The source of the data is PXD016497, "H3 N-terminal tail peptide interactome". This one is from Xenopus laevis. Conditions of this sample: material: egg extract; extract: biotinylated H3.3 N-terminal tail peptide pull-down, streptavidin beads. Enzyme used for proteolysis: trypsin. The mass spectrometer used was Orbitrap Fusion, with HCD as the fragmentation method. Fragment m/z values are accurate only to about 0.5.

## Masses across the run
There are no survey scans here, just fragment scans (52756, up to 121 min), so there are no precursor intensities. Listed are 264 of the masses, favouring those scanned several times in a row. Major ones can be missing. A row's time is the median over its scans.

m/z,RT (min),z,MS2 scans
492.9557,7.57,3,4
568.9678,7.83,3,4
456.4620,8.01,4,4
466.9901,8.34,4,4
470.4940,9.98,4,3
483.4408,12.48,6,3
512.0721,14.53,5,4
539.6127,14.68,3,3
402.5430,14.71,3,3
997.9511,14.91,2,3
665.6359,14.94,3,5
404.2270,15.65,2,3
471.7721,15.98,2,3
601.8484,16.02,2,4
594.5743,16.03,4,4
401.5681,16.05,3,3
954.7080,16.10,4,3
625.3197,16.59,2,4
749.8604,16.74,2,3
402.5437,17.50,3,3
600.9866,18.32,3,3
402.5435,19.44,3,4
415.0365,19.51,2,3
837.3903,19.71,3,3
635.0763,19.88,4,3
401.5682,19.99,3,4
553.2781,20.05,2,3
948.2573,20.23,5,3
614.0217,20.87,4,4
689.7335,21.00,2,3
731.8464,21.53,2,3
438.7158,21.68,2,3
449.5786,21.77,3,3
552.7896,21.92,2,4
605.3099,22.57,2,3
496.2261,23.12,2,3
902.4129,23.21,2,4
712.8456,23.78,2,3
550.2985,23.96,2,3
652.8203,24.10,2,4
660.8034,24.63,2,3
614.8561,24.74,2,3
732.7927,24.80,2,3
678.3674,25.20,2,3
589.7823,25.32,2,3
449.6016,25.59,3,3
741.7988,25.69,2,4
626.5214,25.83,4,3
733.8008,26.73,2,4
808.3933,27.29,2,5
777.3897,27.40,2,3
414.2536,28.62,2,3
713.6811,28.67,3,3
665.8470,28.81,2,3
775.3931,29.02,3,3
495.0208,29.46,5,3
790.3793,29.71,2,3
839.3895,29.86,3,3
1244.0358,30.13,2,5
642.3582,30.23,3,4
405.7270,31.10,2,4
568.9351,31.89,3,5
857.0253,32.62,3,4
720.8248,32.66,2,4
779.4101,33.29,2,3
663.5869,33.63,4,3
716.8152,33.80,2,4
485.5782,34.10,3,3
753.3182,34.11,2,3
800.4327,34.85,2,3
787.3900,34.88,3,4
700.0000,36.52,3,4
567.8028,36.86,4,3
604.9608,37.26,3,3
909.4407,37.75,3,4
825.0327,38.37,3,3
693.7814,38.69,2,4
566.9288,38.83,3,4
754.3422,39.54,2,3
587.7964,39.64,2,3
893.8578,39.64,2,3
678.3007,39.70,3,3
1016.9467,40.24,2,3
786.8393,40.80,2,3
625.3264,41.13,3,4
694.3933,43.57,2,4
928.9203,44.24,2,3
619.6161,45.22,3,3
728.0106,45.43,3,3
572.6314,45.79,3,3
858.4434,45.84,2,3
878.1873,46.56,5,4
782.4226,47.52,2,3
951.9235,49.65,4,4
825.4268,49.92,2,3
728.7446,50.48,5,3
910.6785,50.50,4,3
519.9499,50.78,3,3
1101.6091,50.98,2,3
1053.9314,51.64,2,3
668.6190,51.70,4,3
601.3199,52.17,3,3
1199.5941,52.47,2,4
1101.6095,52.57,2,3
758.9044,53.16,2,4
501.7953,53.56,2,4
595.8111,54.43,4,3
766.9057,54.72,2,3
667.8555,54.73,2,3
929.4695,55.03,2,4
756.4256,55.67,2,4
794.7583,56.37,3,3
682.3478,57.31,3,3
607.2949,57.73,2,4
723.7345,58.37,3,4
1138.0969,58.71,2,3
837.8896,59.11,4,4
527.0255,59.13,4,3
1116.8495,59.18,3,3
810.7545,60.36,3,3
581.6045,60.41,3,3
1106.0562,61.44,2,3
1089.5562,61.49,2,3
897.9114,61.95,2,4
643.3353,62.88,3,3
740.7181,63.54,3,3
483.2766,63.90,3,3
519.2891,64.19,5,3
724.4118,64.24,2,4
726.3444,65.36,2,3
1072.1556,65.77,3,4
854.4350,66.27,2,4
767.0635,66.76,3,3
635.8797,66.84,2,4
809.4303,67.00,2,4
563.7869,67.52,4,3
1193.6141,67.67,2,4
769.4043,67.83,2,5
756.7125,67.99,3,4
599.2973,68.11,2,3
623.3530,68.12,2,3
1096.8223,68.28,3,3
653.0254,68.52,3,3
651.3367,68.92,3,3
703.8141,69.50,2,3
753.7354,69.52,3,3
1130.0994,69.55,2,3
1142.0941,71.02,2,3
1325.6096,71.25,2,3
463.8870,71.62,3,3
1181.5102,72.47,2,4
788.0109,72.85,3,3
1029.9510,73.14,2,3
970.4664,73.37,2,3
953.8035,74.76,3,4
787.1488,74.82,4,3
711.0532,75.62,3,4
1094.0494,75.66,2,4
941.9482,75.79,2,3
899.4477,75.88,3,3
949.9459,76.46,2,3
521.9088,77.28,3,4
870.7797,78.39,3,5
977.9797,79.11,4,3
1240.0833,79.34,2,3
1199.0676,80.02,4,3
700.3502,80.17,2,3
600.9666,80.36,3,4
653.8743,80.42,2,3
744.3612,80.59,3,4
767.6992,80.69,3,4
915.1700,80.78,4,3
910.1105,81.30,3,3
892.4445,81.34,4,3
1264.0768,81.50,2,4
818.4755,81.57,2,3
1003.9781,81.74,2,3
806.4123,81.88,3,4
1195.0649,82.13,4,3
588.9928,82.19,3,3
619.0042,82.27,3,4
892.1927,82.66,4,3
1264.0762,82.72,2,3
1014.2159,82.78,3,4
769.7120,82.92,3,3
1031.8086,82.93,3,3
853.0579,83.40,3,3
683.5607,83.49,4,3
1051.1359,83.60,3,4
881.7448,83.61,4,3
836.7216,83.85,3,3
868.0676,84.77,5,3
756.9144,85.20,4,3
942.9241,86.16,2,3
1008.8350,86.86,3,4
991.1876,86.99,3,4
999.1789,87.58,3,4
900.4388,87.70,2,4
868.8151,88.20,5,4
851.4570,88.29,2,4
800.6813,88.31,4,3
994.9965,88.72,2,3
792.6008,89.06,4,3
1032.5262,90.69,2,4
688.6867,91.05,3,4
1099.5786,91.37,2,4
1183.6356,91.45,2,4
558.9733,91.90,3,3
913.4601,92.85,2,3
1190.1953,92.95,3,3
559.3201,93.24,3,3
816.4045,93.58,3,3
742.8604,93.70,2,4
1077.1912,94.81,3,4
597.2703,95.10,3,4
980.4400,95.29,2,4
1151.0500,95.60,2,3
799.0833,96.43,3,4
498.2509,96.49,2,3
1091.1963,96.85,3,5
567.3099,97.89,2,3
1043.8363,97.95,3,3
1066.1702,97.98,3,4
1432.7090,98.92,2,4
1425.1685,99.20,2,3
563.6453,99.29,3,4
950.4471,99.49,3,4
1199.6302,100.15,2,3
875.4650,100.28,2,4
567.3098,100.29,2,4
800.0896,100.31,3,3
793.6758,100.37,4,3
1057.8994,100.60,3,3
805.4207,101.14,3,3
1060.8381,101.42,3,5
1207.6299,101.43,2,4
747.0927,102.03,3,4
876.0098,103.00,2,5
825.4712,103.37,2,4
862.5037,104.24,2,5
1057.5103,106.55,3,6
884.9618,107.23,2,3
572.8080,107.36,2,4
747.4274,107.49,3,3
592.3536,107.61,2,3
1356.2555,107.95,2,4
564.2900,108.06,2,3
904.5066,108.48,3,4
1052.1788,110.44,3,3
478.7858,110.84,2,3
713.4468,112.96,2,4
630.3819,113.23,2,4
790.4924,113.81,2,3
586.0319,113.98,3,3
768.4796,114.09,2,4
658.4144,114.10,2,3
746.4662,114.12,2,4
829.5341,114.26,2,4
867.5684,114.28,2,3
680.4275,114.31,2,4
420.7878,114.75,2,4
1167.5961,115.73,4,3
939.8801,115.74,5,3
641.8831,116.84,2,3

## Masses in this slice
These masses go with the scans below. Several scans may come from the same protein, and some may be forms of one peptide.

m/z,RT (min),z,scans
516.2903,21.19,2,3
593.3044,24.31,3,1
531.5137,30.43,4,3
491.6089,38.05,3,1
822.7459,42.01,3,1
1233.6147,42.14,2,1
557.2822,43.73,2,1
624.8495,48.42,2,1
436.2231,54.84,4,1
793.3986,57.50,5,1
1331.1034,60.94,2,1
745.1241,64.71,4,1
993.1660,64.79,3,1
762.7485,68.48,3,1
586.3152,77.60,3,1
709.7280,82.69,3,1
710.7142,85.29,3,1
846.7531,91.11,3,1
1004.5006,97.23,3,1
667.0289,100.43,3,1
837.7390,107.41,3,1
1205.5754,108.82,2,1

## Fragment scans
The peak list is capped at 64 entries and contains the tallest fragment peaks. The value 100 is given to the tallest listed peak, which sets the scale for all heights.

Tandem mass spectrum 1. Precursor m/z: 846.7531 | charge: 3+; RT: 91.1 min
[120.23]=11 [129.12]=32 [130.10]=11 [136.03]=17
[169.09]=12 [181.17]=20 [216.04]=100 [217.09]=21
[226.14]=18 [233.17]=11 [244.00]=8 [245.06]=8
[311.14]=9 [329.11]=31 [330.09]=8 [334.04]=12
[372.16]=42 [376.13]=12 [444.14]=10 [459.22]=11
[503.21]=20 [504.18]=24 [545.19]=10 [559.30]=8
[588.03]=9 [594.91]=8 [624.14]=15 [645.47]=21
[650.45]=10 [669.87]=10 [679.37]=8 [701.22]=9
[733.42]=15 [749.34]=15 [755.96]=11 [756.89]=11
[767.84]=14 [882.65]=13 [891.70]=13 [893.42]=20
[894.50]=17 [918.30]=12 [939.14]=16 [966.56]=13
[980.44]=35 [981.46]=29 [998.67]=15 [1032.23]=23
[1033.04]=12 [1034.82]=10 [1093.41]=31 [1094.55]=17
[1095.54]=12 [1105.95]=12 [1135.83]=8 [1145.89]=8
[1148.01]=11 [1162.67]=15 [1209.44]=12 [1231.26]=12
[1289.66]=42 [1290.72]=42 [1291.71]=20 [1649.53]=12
Explained peaks: 129.12 [y1-H2O]; 216.04 [b2]; 311.14 [b3-H2O]; 329.11 [b3]; 372.16 [y3]; 459.22 [b4-NH3]; 503.21 [y4]; 645.47 [y12++]; 749.34 [y6]; 767.84 [y14++]; 882.65 [y16++]; 893.42 [y8]; 939.14 [y17++]; 980.44 [y9]; 1032.23 [y19++]; 1093.41 [y10]; 1094.55 [y10 iso1]; 1105.95 [y20++]; 1289.66 [y12]; 1290.72 [y12 iso1]
Matches: {"SQLFDALDDDEPVLSSGVFMPKK": "99%"}

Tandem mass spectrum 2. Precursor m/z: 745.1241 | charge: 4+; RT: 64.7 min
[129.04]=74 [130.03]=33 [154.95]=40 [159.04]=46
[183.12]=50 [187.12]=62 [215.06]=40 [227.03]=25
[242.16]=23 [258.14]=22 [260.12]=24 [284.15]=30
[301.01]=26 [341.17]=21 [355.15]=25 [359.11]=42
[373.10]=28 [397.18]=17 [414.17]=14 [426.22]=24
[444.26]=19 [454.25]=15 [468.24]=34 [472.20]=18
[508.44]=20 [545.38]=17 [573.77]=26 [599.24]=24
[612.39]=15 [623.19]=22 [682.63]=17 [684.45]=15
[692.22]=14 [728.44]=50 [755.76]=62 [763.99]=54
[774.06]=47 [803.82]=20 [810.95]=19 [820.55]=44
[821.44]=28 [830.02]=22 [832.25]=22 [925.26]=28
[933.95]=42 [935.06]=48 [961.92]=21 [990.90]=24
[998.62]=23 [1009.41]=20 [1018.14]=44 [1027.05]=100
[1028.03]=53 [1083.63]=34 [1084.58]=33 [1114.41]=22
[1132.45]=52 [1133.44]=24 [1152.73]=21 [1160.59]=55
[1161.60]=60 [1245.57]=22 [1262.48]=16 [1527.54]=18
Explained peaks: 129.04 [y1-H2O]; 159.04 [immonium W]; 187.12 [a2]; 215.06 [b2]; 284.15 [b3-H2O]; 355.15 [b4-H2O]; 373.10 [b4]; 444.26 [a5]; 454.25 [b5-H2O]; 468.24 [y4]; 472.20 [b5]; 623.19 [y17+++]; 728.44 [y13++]; 763.99 [y14++]; 774.06 [y22+++]; 820.55 [y15++]; 832.25 [y7]; 933.95 [y17++]; 998.62 [y18++]; 1009.41 [b20++]; 1018.14 [y9 or y19-H2O++]; 1027.05 [y19++]; 1083.63 [y20++]; 1114.41 [y10-H2O]; 1132.45 [y10]; 1133.44 [y10 iso1]; 1160.59 [y22++]
Matches: {"ITSAVWGPLGENIIAGHENGELNHYSAK": "99%"}

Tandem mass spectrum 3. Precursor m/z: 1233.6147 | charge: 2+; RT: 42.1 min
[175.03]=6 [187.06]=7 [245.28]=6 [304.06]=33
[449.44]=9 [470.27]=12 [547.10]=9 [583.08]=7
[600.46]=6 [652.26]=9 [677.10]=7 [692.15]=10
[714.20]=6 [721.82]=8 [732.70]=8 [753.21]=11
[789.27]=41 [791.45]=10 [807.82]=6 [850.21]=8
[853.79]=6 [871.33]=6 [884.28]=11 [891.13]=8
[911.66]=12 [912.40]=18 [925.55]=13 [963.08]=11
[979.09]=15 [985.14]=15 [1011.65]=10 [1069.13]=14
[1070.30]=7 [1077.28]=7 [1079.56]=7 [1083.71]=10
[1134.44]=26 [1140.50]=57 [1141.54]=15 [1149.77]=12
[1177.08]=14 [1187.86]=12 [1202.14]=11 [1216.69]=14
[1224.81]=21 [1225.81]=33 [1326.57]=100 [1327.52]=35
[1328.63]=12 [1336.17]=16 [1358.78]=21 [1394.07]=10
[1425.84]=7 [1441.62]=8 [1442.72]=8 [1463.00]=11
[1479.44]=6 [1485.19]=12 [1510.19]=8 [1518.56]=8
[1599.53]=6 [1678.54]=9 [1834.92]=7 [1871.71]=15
Explained peaks: 175.03 [y1]; 304.06 [y2]; 470.27 [a5]; 547.10 [y4]; 652.26 [b7-NH3]; 721.82 [y12++]; 789.27 [y6]; 871.33 [y7-NH3]; 884.28 [a9]; 912.40 [b9]; 985.14 [y17++]; 1134.44 [y20++]; 1140.50 [b11]; 1141.54 [b11 iso1]; 1224.81 [precursor-H2O++]; 1326.57 [y11]; 1327.52 [y11 iso1]; 1441.62 [y12]; 1442.72 [y12 iso1]
Matches: {"VVNQGNGKDLDPNNIVLEQDER": "90%"}

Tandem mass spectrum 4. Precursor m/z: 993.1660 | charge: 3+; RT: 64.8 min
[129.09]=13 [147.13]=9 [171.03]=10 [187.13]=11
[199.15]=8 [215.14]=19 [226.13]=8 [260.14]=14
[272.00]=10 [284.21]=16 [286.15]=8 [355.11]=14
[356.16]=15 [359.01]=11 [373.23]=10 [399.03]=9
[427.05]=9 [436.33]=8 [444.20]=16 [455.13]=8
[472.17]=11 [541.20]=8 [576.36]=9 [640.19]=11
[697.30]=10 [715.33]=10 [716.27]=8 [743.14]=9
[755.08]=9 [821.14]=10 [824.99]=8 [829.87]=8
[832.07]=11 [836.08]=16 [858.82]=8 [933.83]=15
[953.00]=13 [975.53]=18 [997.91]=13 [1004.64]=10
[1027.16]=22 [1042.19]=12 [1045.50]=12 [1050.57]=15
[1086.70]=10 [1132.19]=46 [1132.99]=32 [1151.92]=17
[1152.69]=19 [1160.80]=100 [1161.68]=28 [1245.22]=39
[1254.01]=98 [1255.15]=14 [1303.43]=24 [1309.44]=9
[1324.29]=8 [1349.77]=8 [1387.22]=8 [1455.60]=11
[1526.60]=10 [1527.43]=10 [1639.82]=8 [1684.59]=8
The same neutral mass as scan 2, at another charge and at about the same time. Shared peaks include scan 2's b2, b4, b5, y17++, y19++ and y22++.
Explained peaks: 129.09 [y1-H2O]; 147.13 [y1]; 187.13 [a2 or b4++]; 215.14 [b2]; 284.21 [b3-H2O]; 355.11 [b4-H2O]; 373.23 [b4]; 444.20 [a5]; 472.17 [b5]; 697.30 [b7-H2O]; 715.33 [b7]; 755.08 [y14-H2O++ or y21+++]; 836.08 [y23+++]; 858.82 [b17++]; 933.83 [y17++]; 1027.16 [y19++]; 1132.19 [y21++]; 1160.80 [y22++]; 1254.01 [y23++]; 1303.43 [y24++]; 1455.60 [y13]; 1526.60 [y14]; 1527.43 [y14 iso1]; 1639.82 [y15]
Matches: {"ITSAVWGPLGENIIAGHENGELNHYSAK": "99%"}

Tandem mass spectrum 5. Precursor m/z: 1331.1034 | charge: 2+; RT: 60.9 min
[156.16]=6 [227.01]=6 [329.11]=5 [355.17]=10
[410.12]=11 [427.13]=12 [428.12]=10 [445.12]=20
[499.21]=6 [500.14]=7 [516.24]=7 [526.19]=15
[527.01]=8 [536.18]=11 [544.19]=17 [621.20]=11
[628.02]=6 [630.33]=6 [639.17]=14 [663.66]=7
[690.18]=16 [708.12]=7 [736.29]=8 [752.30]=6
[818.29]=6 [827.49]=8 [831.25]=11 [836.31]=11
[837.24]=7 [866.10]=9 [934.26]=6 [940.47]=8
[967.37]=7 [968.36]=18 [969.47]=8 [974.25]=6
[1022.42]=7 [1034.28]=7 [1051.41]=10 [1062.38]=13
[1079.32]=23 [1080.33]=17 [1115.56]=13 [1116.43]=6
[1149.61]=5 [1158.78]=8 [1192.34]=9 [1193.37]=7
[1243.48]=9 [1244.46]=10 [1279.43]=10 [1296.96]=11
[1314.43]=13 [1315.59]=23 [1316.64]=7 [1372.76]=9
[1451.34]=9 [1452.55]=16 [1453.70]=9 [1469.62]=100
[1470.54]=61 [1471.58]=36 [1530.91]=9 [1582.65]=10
Explained peaks: 329.11 [b3]; 410.12 [b4-H2O]; 974.25 [b9-H2O]; 1051.41 [a10]; 1062.38 [b10-NH3 or y9-H2O]; 1079.32 [b10]; 1192.34 [b11]; 1193.37 [b11 iso1]; 1452.55 [y12-NH3]; 1453.70 [y12-NH3 iso1]; 1469.62 [y12]; 1470.54 [y12 iso1]; 1582.65 [y13]
Matches: {"LQSVSNTM[+15.9949]DSIQNM[+15.9949]SSWCIDNKK": "45%", "another sequence or form": "55%"}

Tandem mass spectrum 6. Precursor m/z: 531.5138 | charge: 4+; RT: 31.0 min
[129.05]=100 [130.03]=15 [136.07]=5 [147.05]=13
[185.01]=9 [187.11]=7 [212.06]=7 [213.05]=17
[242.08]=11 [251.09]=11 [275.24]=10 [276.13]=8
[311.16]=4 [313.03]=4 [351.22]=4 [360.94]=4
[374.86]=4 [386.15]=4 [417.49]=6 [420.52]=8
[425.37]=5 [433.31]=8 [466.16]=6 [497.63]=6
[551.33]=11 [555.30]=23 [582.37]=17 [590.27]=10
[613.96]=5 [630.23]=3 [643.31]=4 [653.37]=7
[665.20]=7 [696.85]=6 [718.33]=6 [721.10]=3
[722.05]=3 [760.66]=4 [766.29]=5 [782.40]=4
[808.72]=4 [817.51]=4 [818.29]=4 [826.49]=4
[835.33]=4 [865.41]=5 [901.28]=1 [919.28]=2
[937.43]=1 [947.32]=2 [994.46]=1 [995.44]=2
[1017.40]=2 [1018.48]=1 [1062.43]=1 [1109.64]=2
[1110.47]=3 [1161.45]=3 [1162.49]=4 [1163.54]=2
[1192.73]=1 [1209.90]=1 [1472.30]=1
Explained peaks: no ion series assigned
Matches: no peptide assigned

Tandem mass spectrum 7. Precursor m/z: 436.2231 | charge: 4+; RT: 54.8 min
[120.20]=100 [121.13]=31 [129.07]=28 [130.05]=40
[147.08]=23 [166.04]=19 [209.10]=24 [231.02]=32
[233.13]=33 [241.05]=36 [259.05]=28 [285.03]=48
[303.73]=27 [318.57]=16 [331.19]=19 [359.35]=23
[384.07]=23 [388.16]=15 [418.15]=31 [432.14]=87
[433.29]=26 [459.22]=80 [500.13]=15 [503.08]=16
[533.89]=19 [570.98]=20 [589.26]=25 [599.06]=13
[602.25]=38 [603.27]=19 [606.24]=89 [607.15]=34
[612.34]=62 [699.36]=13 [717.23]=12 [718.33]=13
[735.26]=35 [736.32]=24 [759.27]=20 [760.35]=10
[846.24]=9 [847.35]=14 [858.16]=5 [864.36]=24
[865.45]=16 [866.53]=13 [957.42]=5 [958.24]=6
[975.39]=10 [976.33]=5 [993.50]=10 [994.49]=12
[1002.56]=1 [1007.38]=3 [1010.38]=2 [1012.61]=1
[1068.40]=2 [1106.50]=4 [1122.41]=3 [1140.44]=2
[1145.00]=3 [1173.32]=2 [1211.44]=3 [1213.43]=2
Explained peaks: 120.20 [immonium F]; 129.07 [y1-H2O]; 130.05 [y1-NH3]; 147.08 [y1]; 303.73 [y5++]; 432.14 [b3]; 433.29 [b3 iso1]; 459.22 [y4]; 570.98 [y9++]; 589.26 [y5-NH3]; 602.25 [b5]; 603.27 [b5 iso1]; 606.24 [y5 or y10++]; 717.23 [y6-H2O]; 718.33 [y6-NH3]; 735.26 [y6]; 847.35 [y7-NH3]; 864.36 [y7]; 865.45 [y7 iso1]; 975.39 [y8-H2O]; 976.33 [y8-H2O iso1]; 993.50 [y8]; 1007.38 [b8]; 1122.41 [y9-H2O]; 1140.44 [y9]; 1211.44 [y10]
Matches: {"FFHVAFEEEFGRVK": "99%"}

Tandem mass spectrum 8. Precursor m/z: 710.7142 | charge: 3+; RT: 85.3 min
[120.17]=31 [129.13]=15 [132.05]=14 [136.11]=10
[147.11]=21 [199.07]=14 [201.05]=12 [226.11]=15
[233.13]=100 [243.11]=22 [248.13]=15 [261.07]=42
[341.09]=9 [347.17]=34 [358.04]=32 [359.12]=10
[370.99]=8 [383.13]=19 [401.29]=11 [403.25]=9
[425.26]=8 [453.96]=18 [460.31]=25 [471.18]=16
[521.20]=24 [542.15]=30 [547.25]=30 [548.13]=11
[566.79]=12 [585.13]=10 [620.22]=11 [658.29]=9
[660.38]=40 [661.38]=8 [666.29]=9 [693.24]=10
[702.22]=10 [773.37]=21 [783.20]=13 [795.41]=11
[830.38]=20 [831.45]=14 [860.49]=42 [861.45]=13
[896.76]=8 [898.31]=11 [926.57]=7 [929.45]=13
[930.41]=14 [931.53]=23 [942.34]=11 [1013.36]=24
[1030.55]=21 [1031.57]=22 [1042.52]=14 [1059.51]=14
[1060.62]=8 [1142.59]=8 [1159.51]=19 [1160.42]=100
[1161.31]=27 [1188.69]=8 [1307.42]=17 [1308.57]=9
Explained peaks: 129.13 [y1-H2O]; 147.11 [y1]; 226.11 [b2-NH3]; 243.11 [b2]; 248.13 [y2]; 341.09 [b3-NH3]; 347.17 [y3]; 358.04 [b3]; 359.12 [b3 iso1]; 370.99 [b7++]; 460.31 [y4]; 471.18 [b4]; 542.15 [b5]; 547.25 [y5]; 548.13 [y5 iso1]; 660.38 [y6]; 661.38 [y6 iso1]; 773.37 [y7]; 795.41 [y15++]; 830.38 [y16++]; 860.49 [y8]; 861.45 [y8 iso1]; 931.53 [y9]; 942.34 [b9]; 1042.52 [y10-NH3]; 1059.51 [y10]; 1060.62 [y10 iso1]; 1188.69 [y11]
Matches: {"NQDLAPTTTEQASILSLVTK": "99%"}

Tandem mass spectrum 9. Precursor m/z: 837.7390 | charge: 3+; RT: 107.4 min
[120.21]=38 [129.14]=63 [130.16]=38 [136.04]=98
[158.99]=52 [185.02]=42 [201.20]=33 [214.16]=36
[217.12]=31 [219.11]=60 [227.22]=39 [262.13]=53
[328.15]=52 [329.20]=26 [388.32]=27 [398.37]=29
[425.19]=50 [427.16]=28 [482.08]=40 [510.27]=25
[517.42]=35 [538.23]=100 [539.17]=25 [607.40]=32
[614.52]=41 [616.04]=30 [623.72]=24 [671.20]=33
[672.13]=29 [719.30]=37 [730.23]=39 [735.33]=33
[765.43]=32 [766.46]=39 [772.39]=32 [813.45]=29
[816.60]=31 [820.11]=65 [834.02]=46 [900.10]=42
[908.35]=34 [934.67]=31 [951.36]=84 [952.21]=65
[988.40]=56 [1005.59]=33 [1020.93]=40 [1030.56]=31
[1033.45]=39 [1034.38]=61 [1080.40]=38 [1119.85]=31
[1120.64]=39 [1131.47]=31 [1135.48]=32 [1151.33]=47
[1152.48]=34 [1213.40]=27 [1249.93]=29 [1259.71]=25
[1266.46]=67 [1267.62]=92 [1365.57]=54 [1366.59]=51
Explained peaks: 136.04 [immonium Y]; 158.99 [immonium W]; 214.16 [b2]; 262.13 [y2]; 328.15 [b3]; 425.19 [y3]; 427.16 [b4]; 538.23 [y4]; 623.72 [b11++]; 671.20 [b6]; 765.43 [y6]; 951.36 [y7]; 952.21 [y7 iso1]; 1033.45 [b9]; 1080.40 [y8]; 1151.33 [y9]; 1152.48 [y9 iso1]; 1266.46 [y10]; 1365.57 [y11]; 1366.59 [y11 iso1]
Matches: {"VNNVEDYQAIVDAEWNILYDK": "99%"}

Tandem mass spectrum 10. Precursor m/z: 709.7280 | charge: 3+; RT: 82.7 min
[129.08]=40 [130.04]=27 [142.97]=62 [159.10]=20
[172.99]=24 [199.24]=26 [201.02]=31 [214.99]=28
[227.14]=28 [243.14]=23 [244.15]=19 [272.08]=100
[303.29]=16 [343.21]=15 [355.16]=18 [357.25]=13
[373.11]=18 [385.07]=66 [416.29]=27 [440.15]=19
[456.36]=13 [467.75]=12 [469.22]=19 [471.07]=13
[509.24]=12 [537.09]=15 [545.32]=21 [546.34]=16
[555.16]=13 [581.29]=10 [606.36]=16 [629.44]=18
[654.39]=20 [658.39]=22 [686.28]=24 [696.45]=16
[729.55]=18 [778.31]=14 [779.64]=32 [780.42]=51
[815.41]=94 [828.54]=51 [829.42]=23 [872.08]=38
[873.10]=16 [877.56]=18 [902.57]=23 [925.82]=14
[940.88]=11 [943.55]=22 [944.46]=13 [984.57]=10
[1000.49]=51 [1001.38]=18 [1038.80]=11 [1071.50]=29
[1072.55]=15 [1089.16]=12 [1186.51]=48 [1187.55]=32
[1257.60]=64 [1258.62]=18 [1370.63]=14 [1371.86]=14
Explained peaks: 129.08 [y1-H2O]; 142.97 [b2]; 272.08 [b3]; 385.07 [b4]; 416.29 [y3]; 471.07 [b10++]; 545.32 [y4]; 629.44 [y12++]; 658.39 [y5]; 686.28 [y13++ or y20+++]; 729.55 [y14++]; 780.42 [y15++]; 815.41 [y16++]; 828.54 [y7]; 829.42 [y7 iso1]; 872.08 [y17++]; 943.55 [y8]; 944.46 [y8 iso1]; 1000.49 [y9]; 1001.38 [y9 iso1]; 1071.50 [y10]; 1072.55 [y10 iso1]; 1186.51 [y11]; 1187.55 [y11 iso1]; 1257.60 [y12]; 1258.62 [y12 iso1]; 1370.63 [y13]
Matches: {"AAELIATSLADAGDGLIELRK": "99%"}

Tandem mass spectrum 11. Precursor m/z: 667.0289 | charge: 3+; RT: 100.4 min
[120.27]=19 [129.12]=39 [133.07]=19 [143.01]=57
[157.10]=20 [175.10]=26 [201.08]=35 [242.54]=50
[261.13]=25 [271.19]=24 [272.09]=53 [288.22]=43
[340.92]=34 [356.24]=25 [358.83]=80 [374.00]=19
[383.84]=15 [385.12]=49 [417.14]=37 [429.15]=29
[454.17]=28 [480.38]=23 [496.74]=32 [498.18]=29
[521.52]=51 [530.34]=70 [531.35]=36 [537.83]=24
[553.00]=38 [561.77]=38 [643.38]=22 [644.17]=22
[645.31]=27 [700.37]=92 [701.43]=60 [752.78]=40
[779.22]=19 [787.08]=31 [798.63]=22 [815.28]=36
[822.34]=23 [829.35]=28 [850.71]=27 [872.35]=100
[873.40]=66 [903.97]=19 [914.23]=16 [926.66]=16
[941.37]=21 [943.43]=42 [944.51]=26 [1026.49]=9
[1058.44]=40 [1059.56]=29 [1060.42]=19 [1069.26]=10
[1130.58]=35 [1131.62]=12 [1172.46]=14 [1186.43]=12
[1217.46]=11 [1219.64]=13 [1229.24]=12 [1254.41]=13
Relative to scan 10, the neutral mass is about 128.10 Da lighter. The peaks in common include that scan's b2, b3 and b4. Shifted by that mass: that scan's y3 to 288.22 (y2 here), y4 to 417.14 (y3 here), y5 to 530.34 (y4 here), y7 to 700.37 (y6 here), y8 to 815.28 (y7 here).
Explained peaks: 143.01 [b2]; 157.10 [y1-H2O]; 175.10 [y1]; 271.19 [y2-NH3]; 272.09 [b3]; 288.22 [y2]; 385.12 [b4]; 417.14 [y3]; 498.18 [b5]; 530.34 [y4]; 643.38 [y5]; 700.37 [y6]; 815.28 [y7]; 872.35 [y8]; 873.40 [y8 iso1]; 903.97 [b19-H2O++]; 941.37 [b10]; 943.43 [y9]; 944.51 [y9 iso1]; 1058.44 [y10]; 1059.56 [y10 iso1]
Matches: {"AAELIATSLADAGDGLIELR": "99%"}

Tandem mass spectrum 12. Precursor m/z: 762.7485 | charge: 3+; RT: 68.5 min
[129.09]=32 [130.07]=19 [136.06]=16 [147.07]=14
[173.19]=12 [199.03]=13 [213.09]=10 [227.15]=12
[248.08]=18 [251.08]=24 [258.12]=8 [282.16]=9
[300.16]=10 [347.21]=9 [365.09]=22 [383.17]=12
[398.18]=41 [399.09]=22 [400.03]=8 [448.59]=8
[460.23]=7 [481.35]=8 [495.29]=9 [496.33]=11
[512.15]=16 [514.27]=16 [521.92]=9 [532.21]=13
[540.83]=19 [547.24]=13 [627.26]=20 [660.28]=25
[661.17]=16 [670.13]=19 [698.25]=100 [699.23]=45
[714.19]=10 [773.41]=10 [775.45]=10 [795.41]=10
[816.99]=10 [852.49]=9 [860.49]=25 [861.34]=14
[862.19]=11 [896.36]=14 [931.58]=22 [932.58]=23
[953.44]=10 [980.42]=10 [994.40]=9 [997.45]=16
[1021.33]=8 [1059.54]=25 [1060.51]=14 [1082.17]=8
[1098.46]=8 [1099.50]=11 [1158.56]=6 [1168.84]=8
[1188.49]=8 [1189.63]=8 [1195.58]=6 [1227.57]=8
Compared with scan 8, the neutral mass is about 156.10 Da heavier. Shared peaks include that scan's y4, y5, y6, y7, y8, y9, y10 and y11. Shifted by that mass, divided by the ion's charge: that scan's b3 to 514.27 (b4 here), b4 to 627.26 (b5 here), b5 to 698.25 (b6 here), b7++ to 448.59 (b8++ here), b9 to 1098.46 (b10 here).
Explained peaks: 129.09 [a1]; 136.06 [b2++]; 147.07 [y1]; 248.08 [y2]; 347.21 [y3]; 398.18 [b7++]; 448.59 [b8++]; 460.23 [y4]; 514.27 [b4]; 540.83 [b10-H2O++]; 547.24 [y5]; 627.26 [b5]; 660.28 [y6]; 698.25 [b6]; 699.23 [b6 iso1]; 773.41 [y7]; 795.41 [b7 or y15++]; 860.49 [y8]; 861.34 [y8 iso1]; 896.36 [b8]; 931.58 [y9]; 980.42 [b9-NH3]; 997.45 [b9]; 1059.54 [y10]; 1060.51 [y10 iso1]; 1098.46 [b10]; 1188.49 [y11]; 1227.57 [b11]
Matches: {"RNQDLAPTTTEQASILSLVTK": "99%"}

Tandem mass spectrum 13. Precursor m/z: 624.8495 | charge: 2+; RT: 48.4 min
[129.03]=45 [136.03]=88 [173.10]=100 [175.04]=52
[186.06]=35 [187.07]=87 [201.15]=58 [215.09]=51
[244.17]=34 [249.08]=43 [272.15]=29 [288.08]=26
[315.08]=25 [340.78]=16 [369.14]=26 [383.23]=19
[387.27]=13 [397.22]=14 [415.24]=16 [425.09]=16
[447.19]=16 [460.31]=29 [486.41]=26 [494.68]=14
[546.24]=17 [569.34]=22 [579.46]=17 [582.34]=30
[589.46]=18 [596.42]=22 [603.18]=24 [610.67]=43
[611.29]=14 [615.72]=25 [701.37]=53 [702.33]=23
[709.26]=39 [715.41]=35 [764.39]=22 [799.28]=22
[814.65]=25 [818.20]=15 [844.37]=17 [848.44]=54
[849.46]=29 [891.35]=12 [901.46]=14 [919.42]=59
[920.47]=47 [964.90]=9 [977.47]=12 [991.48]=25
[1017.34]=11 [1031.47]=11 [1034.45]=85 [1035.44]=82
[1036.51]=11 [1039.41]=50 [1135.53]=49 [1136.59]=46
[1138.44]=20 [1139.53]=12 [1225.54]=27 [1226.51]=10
Explained peaks: 175.04 [y1]; 187.07 [a2]; 215.09 [b2]; 244.17 [a3]; 272.15 [b3]; 369.14 [y3-H2O]; 383.23 [b4-H2O]; 387.27 [y3]; 486.41 [y4]; 615.72 [precursor-H2O++]; 701.37 [y6]; 702.33 [y6 iso1]; 844.37 [b8-H2O]; 848.44 [y7]; 849.46 [y7 iso1]; 977.47 [y8]; 1034.45 [y9]; 1135.53 [y10]
Matches: {"ITGEFSQVIVR": "99%"}

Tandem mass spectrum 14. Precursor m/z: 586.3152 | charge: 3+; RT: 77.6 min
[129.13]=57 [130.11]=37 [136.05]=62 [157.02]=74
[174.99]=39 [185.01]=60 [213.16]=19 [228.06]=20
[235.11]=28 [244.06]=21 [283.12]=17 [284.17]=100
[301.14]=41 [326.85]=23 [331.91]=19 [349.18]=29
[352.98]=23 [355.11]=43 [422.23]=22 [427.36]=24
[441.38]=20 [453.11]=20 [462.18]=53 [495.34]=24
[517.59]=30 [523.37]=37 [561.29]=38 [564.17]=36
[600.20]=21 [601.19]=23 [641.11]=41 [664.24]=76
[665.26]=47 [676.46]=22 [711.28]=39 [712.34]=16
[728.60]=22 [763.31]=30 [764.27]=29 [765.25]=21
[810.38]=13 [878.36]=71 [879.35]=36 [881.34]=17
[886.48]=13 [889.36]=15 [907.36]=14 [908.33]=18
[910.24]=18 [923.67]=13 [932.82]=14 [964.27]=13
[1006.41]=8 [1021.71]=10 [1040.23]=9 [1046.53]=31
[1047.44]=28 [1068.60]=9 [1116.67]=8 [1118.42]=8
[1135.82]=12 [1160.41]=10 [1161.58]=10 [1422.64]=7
Explained peaks: 157.02 [a2 or y1-H2O]; 174.99 [y1]; 185.01 [b2]; 244.06 [y2-H2O]; 284.17 [b3]; 349.18 [y3]; 355.11 [b4]; 462.18 [y4]; 561.29 [y5]; 664.24 [y6]; 711.28 [b7]; 712.34 [b7 iso1]; 763.31 [y7]; 878.36 [y8]; 879.35 [y8 iso1]; 1046.53 [y10]; 1160.41 [y11]
Matches: {"AIVAIENPADVCVISSR": "99%"}

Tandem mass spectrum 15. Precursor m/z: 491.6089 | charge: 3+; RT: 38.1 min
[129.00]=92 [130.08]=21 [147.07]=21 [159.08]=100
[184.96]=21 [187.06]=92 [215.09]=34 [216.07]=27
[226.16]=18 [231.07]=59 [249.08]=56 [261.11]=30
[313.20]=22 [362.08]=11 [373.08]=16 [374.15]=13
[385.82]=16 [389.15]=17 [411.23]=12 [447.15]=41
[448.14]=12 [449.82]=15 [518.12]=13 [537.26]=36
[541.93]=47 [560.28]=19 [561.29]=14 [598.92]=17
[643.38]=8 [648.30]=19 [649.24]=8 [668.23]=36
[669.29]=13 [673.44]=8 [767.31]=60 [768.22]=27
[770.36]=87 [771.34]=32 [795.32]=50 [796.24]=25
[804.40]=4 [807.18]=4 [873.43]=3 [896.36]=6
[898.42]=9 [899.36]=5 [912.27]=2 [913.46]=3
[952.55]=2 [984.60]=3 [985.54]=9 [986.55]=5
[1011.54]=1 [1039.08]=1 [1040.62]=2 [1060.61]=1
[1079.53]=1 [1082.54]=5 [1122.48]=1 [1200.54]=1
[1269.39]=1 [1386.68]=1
Explained peaks: 129.00 [y1-H2O]; 147.07 [y1]; 249.08 [a2]; 261.11 [y2]; 373.08 [b3-H2O]; 385.82 [y7++]; 447.15 [y4]; 448.14 [y4 iso1]; 449.82 [y8++]; 541.93 [y10++]; 560.28 [y5]; 598.92 [y11++]; 673.44 [y6]; 770.36 [y7]; 771.34 [y7 iso1]; 896.36 [b8-NH3]; 898.42 [y8]; 899.36 [y8 iso1]; 913.46 [b8]; 985.54 [y9]; 986.55 [y9 iso1]; 1082.54 [y10]
Matches: {"EFNPSKPLLSVNK": "99%"}

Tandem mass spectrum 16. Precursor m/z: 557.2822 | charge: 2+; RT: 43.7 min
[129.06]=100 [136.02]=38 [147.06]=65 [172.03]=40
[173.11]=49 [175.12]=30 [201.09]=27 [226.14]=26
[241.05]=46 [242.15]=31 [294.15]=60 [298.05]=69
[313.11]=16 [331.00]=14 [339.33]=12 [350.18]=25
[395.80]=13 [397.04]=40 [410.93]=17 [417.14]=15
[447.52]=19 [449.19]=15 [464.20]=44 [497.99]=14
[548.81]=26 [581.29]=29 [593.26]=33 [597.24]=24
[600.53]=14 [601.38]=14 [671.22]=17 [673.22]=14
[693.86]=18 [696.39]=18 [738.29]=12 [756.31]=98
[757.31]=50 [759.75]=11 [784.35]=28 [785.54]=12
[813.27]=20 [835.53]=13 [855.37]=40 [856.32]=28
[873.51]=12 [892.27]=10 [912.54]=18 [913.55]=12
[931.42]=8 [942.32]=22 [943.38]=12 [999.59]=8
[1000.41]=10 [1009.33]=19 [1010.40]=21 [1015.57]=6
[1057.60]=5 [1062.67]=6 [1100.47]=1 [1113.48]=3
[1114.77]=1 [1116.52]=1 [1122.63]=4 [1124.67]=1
Explained peaks: 129.06 [y1-H2O]; 136.02 [immonium Y]; 147.06 [y1]; 172.03 [b2]; 241.05 [b3-H2O]; 294.15 [y2]; 464.20 [y4]; 593.26 [y5]; 738.29 [y6-H2O]; 756.31 [y6]; 757.31 [y6 iso1]; 855.37 [y7]; 942.32 [y8]; 943.38 [y8 iso1]; 999.59 [y9]
Matches: {"NGSVYEGIFK": "99%"}

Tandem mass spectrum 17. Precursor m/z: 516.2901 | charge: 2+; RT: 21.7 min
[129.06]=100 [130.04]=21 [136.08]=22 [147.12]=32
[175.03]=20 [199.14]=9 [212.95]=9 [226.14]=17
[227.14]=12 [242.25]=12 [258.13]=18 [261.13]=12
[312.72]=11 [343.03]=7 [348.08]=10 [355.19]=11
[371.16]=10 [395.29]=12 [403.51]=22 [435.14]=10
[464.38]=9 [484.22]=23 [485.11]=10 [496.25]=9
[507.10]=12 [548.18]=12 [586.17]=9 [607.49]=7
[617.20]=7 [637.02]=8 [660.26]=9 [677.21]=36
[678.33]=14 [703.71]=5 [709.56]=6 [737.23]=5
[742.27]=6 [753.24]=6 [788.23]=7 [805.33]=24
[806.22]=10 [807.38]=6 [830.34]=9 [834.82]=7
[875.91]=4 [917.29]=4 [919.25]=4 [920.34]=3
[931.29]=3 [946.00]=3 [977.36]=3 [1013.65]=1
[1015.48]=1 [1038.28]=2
Explained peaks: 129.06 [y1-H2O]; 147.12 [y1]; 199.14 [a2]; 261.13 [y2]; 348.08 [y3]; 355.19 [b3]; 435.14 [y4]; 484.22 [b4]; 485.11 [b4 iso1]; 507.10 [precursor-H2O++]; 548.18 [y5]; 660.26 [y6-NH3]; 677.21 [y6]; 678.33 [y6 iso1]; 753.24 [b7-H2O]; 805.33 [y7]; 806.22 [y7 iso1]
Matches: {"[+42.0106]-ALKEISSNK": "99%"}

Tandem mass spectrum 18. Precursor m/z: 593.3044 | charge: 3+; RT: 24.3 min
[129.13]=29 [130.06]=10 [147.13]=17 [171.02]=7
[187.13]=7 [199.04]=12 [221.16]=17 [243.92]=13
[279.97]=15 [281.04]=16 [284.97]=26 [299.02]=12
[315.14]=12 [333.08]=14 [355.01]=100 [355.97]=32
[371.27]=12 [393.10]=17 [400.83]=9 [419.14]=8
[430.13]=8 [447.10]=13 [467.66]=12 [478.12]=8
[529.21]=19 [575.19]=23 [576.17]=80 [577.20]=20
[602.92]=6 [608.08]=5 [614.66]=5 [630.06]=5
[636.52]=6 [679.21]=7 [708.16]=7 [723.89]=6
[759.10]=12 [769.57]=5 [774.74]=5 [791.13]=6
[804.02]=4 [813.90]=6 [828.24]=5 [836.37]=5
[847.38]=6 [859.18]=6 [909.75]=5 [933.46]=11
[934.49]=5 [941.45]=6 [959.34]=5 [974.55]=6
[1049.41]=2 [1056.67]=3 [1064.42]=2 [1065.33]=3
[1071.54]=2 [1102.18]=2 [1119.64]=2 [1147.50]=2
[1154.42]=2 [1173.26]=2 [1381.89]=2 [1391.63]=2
Explained peaks: no ion series assigned
Matches: no confident match

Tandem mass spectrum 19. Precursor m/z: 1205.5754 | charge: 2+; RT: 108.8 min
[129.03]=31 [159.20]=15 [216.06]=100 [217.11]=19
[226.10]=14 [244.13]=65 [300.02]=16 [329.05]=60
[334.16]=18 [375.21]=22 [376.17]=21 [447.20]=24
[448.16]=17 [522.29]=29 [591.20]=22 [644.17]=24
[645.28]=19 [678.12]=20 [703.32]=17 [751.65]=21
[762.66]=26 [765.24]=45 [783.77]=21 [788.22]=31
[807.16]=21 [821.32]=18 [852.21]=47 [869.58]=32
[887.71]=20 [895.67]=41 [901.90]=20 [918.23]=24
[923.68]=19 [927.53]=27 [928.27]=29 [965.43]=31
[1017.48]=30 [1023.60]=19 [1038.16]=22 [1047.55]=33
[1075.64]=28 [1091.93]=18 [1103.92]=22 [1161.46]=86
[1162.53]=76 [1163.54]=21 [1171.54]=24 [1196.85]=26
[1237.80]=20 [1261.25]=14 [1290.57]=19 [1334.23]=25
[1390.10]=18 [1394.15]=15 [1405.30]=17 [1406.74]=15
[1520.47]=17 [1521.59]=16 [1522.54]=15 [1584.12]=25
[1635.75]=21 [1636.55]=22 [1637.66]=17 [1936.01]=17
Relative to scan 1, the neutral mass is about 128.10 Da lighter. The peaks in common include scan 1's b2 and b3. Moved by the same mass: that scan's y3 to 244.13 (y2 here), y4 to 375.21 (y3 here), y8 to 765.24 (y7 here), y9 to 852.21 (y8 here), y10 to 965.43 (y9 here).
Explained peaks: 129.03 [y1-H2O]; 216.06 [b2]; 226.10 [y2-H2O]; 244.13 [y2]; 329.05 [b3]; 375.21 [y3]; 522.29 [y4]; 591.20 [b5]; 644.17 [b6-H2O]; 678.12 [y6]; 703.32 [y13++]; 765.24 [y7]; 852.21 [y8]; 965.43 [y9]; 1047.55 [y10-NH3]; 1161.46 [y11]; 1162.53 [y11 iso1]; 1290.57 [y12]; 1520.47 [y14]; 1521.59 [y14 iso1]; 1635.75 [y15]
Matches: {"SQLFDALDDDEPVLSSGVFMPK": "99%"}

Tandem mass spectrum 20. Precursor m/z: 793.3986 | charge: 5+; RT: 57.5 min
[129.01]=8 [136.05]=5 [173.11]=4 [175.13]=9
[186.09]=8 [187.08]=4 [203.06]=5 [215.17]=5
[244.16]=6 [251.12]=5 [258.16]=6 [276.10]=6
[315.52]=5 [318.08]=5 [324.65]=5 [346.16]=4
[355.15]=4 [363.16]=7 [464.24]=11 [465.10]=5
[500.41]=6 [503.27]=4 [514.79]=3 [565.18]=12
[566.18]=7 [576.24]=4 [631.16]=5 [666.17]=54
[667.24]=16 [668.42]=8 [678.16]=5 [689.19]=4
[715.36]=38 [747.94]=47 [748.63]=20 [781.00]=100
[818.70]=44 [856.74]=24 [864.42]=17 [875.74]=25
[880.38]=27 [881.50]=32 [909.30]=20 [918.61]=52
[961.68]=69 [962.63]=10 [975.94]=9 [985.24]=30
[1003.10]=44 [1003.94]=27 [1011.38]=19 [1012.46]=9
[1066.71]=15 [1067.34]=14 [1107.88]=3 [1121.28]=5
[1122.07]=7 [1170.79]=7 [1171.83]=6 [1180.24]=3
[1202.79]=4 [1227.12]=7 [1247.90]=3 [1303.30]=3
Explained peaks: 136.05 [immonium Y]; 175.13 [y1]; 203.06 [b3++]; 258.16 [y2-H2O]; 276.10 [y2]; 318.08 [b5++]; 346.16 [y3-NH3]; 363.16 [y3]; 464.24 [y4]; 565.18 [y5]; 666.17 [y6]; 667.24 [y6 iso1]; 715.36 [b13++]; 747.94 [b20+++]; 781.00 [b21+++]; 818.70 [b22+++]; 856.74 [b24+++]; 864.42 [b16++]; 875.74 [b25+++]; 880.38 [y8]; 985.24 [b28+++]; 1003.10 [b18++]; 1011.38 [y9]; 1012.46 [y9 iso1]; 1121.28 [b20++]; 1170.79 [b21++]; 1227.12 [b22++]
Matches: {"TFRTERPVNSAAVSPIYDHVVLGGGQEAMDVTTTSTR": "99%"}

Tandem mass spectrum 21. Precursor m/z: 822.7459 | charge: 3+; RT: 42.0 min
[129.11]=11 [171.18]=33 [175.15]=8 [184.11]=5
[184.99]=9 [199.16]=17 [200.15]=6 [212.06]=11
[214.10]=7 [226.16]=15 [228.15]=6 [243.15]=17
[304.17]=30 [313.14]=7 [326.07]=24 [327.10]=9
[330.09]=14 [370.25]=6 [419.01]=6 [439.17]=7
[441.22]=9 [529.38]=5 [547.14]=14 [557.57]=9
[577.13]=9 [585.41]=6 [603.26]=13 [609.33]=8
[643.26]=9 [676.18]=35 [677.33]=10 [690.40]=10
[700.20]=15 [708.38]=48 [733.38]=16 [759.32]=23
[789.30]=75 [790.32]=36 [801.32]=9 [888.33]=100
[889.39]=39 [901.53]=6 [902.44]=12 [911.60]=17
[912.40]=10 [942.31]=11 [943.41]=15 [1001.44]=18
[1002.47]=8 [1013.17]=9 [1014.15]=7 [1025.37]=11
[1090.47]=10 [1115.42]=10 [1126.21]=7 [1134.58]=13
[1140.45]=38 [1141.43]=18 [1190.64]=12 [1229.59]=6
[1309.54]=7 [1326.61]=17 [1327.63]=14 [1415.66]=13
The same neutral mass as scan 3, in a different charge state and at about the same time. Shared peaks include scan 3's b11, y1, y2, y4, y6, y11 and y20++.
Explained peaks: 171.18 [a2]; 175.15 [y1]; 199.16 [b2]; 304.17 [y2]; 313.14 [b3]; 419.01 [y3]; 441.22 [b4]; 547.14 [y4]; 676.18 [y5]; 677.33 [y5 iso1]; 733.38 [b14++]; 789.30 [y6]; 790.32 [y6 iso1]; 888.33 [y7]; 889.39 [y7 iso1]; 1001.44 [y8]; 1002.47 [y8 iso1]; 1025.37 [b10]; 1115.42 [y9]; 1134.58 [y20++]; 1140.45 [b11]; 1141.43 [b11 iso1]; 1229.59 [y10]; 1309.54 [y11-NH3]; 1326.61 [y11]; 1327.63 [y11 iso1]
Matches: {"VVNQGNGKDLDPNNIVLEQDER": "99%"}

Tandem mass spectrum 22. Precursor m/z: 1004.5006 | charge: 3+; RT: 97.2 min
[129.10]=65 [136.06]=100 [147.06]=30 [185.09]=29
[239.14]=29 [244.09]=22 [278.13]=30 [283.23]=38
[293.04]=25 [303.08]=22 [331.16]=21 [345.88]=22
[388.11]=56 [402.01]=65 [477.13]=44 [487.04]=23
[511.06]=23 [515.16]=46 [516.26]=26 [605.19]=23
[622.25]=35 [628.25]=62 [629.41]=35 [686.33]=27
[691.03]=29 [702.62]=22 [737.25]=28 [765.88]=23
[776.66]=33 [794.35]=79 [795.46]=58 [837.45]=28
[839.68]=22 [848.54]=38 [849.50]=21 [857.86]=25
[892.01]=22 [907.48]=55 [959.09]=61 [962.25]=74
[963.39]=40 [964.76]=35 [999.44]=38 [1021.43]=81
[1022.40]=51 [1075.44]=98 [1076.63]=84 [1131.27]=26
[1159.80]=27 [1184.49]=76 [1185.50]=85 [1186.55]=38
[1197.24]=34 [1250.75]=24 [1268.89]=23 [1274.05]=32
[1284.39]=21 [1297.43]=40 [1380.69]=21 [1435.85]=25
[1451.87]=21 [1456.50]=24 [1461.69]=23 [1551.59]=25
Explained peaks: 129.10 [y1-H2O]; 136.06 [immonium Y]; 147.06 [y1]; 239.14 [b2]; 331.16 [y3]; 402.01 [b3]; 477.13 [y4-NH3]; 515.16 [b4]; 605.19 [y5-NH3]; 622.25 [y5]; 628.25 [b5]; 737.25 [y6]; 776.66 [b13++]; 794.35 [y7]; 857.86 [b14++]; 907.48 [y8]; 962.25 [b8]; 963.39 [b8 iso1]; 1021.43 [y9]; 1022.40 [y9 iso1]; 1075.44 [b9]; 1076.63 [b9 iso1]; 1184.49 [y10]; 1250.75 [b21-H2O++]; 1551.59 [b13]
Matches: {"THYLIGYNLPSYEYLYNLGDQYALK": "99%"}

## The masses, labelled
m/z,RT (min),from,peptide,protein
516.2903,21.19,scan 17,[+42.0106]-ALKEISSNK,esd.S
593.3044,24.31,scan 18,unassigned,-
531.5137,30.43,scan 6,unassigned,-
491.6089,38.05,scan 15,EFNPSKPLLSVNK,atxn2l.L
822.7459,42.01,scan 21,VVNQGNGKDLDPNNIVLEQDER,zcchc17.L
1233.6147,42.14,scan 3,VVNQGNGKDLDPNNIVLEQDER,zcchc17.L
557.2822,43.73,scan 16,NGSVYEGIFK,atxn2l.L
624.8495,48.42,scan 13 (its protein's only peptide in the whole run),ITGEFSQVIVR,cpvl.L (rests on one peptide)
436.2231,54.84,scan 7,FFHVAFEEEFGRVK,eif3i
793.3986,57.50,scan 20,TFRTERPVNSAAVSPIYDHVVLGGGQEAMDVTTTSTR,eif3i
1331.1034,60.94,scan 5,LQSVSNTM[+15.9949]DSIQNM[+15.9949]SSWCIDNKK (only a guess),"rprd2.S, if the peptide is right"
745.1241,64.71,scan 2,ITSAVWGPLGENIIAGHENGELNHYSAK,eif3i
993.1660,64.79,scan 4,ITSAVWGPLGENIIAGHENGELNHYSAK,eif3i
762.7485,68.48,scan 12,RNQDLAPTTTEQASILSLVTK,ilf2.S
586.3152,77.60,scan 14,AIVAIENPADVCVISSR,rpsa
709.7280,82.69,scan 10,AAELIATSLADAGDGLIELRK,a variant or close relative of phb1.L
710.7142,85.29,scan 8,NQDLAPTTTEQASILSLVTK,ilf2.S
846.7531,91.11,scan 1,SQLFDALDDDEPVLSSGVFMPKK,nup98l.L
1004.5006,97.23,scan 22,THYLIGYNLPSYEYLYNLGDQYALK,rpn1.S
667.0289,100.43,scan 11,AAELIATSLADAGDGLIELR,a variant or close relative of phb1.L
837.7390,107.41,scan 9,VNNVEDYQAIVDAEWNILYDK,T-complex protein 1 subunit eta (Q7ZYP8)
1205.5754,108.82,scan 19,SQLFDALDDDEPVLSSGVFMPK,nup98l.L

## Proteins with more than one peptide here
- Scans 1 and 19: 2 peptides of Nuclear pore complex protein Nup98-Nup96 (nup98l.L, A0A8J1MAR3). These scans cover residues 575-597 of its 1793 residues.
- Scans 2, 4, 7 and 20: 3 peptides of Eukaryotic translation initiation factor 3 subunit I (eif3i, Q66J51). These scans cover residues 149-176, 225-261 and 269-282 of its 325 residues.
- Scans 8 and 12: 2 peptides of Interleukin enhancer-binding factor 2 homolog isoform X1 (ilf2.S, A0A8J0TQU3). These scans cover residues 64-84 of its 393 residues.
- Scans 10 and 11: 2 peptides of Prohibitin (phb1.L, Q7ZYF7) or of its close relatives.
- Scans 15 and 16: 2 peptides of Ataxin-2-like protein isoform X1 (atxn2l.L, A0A8J1LST8). These scans cover residues 86-95 and 581-593 of its 946 residues.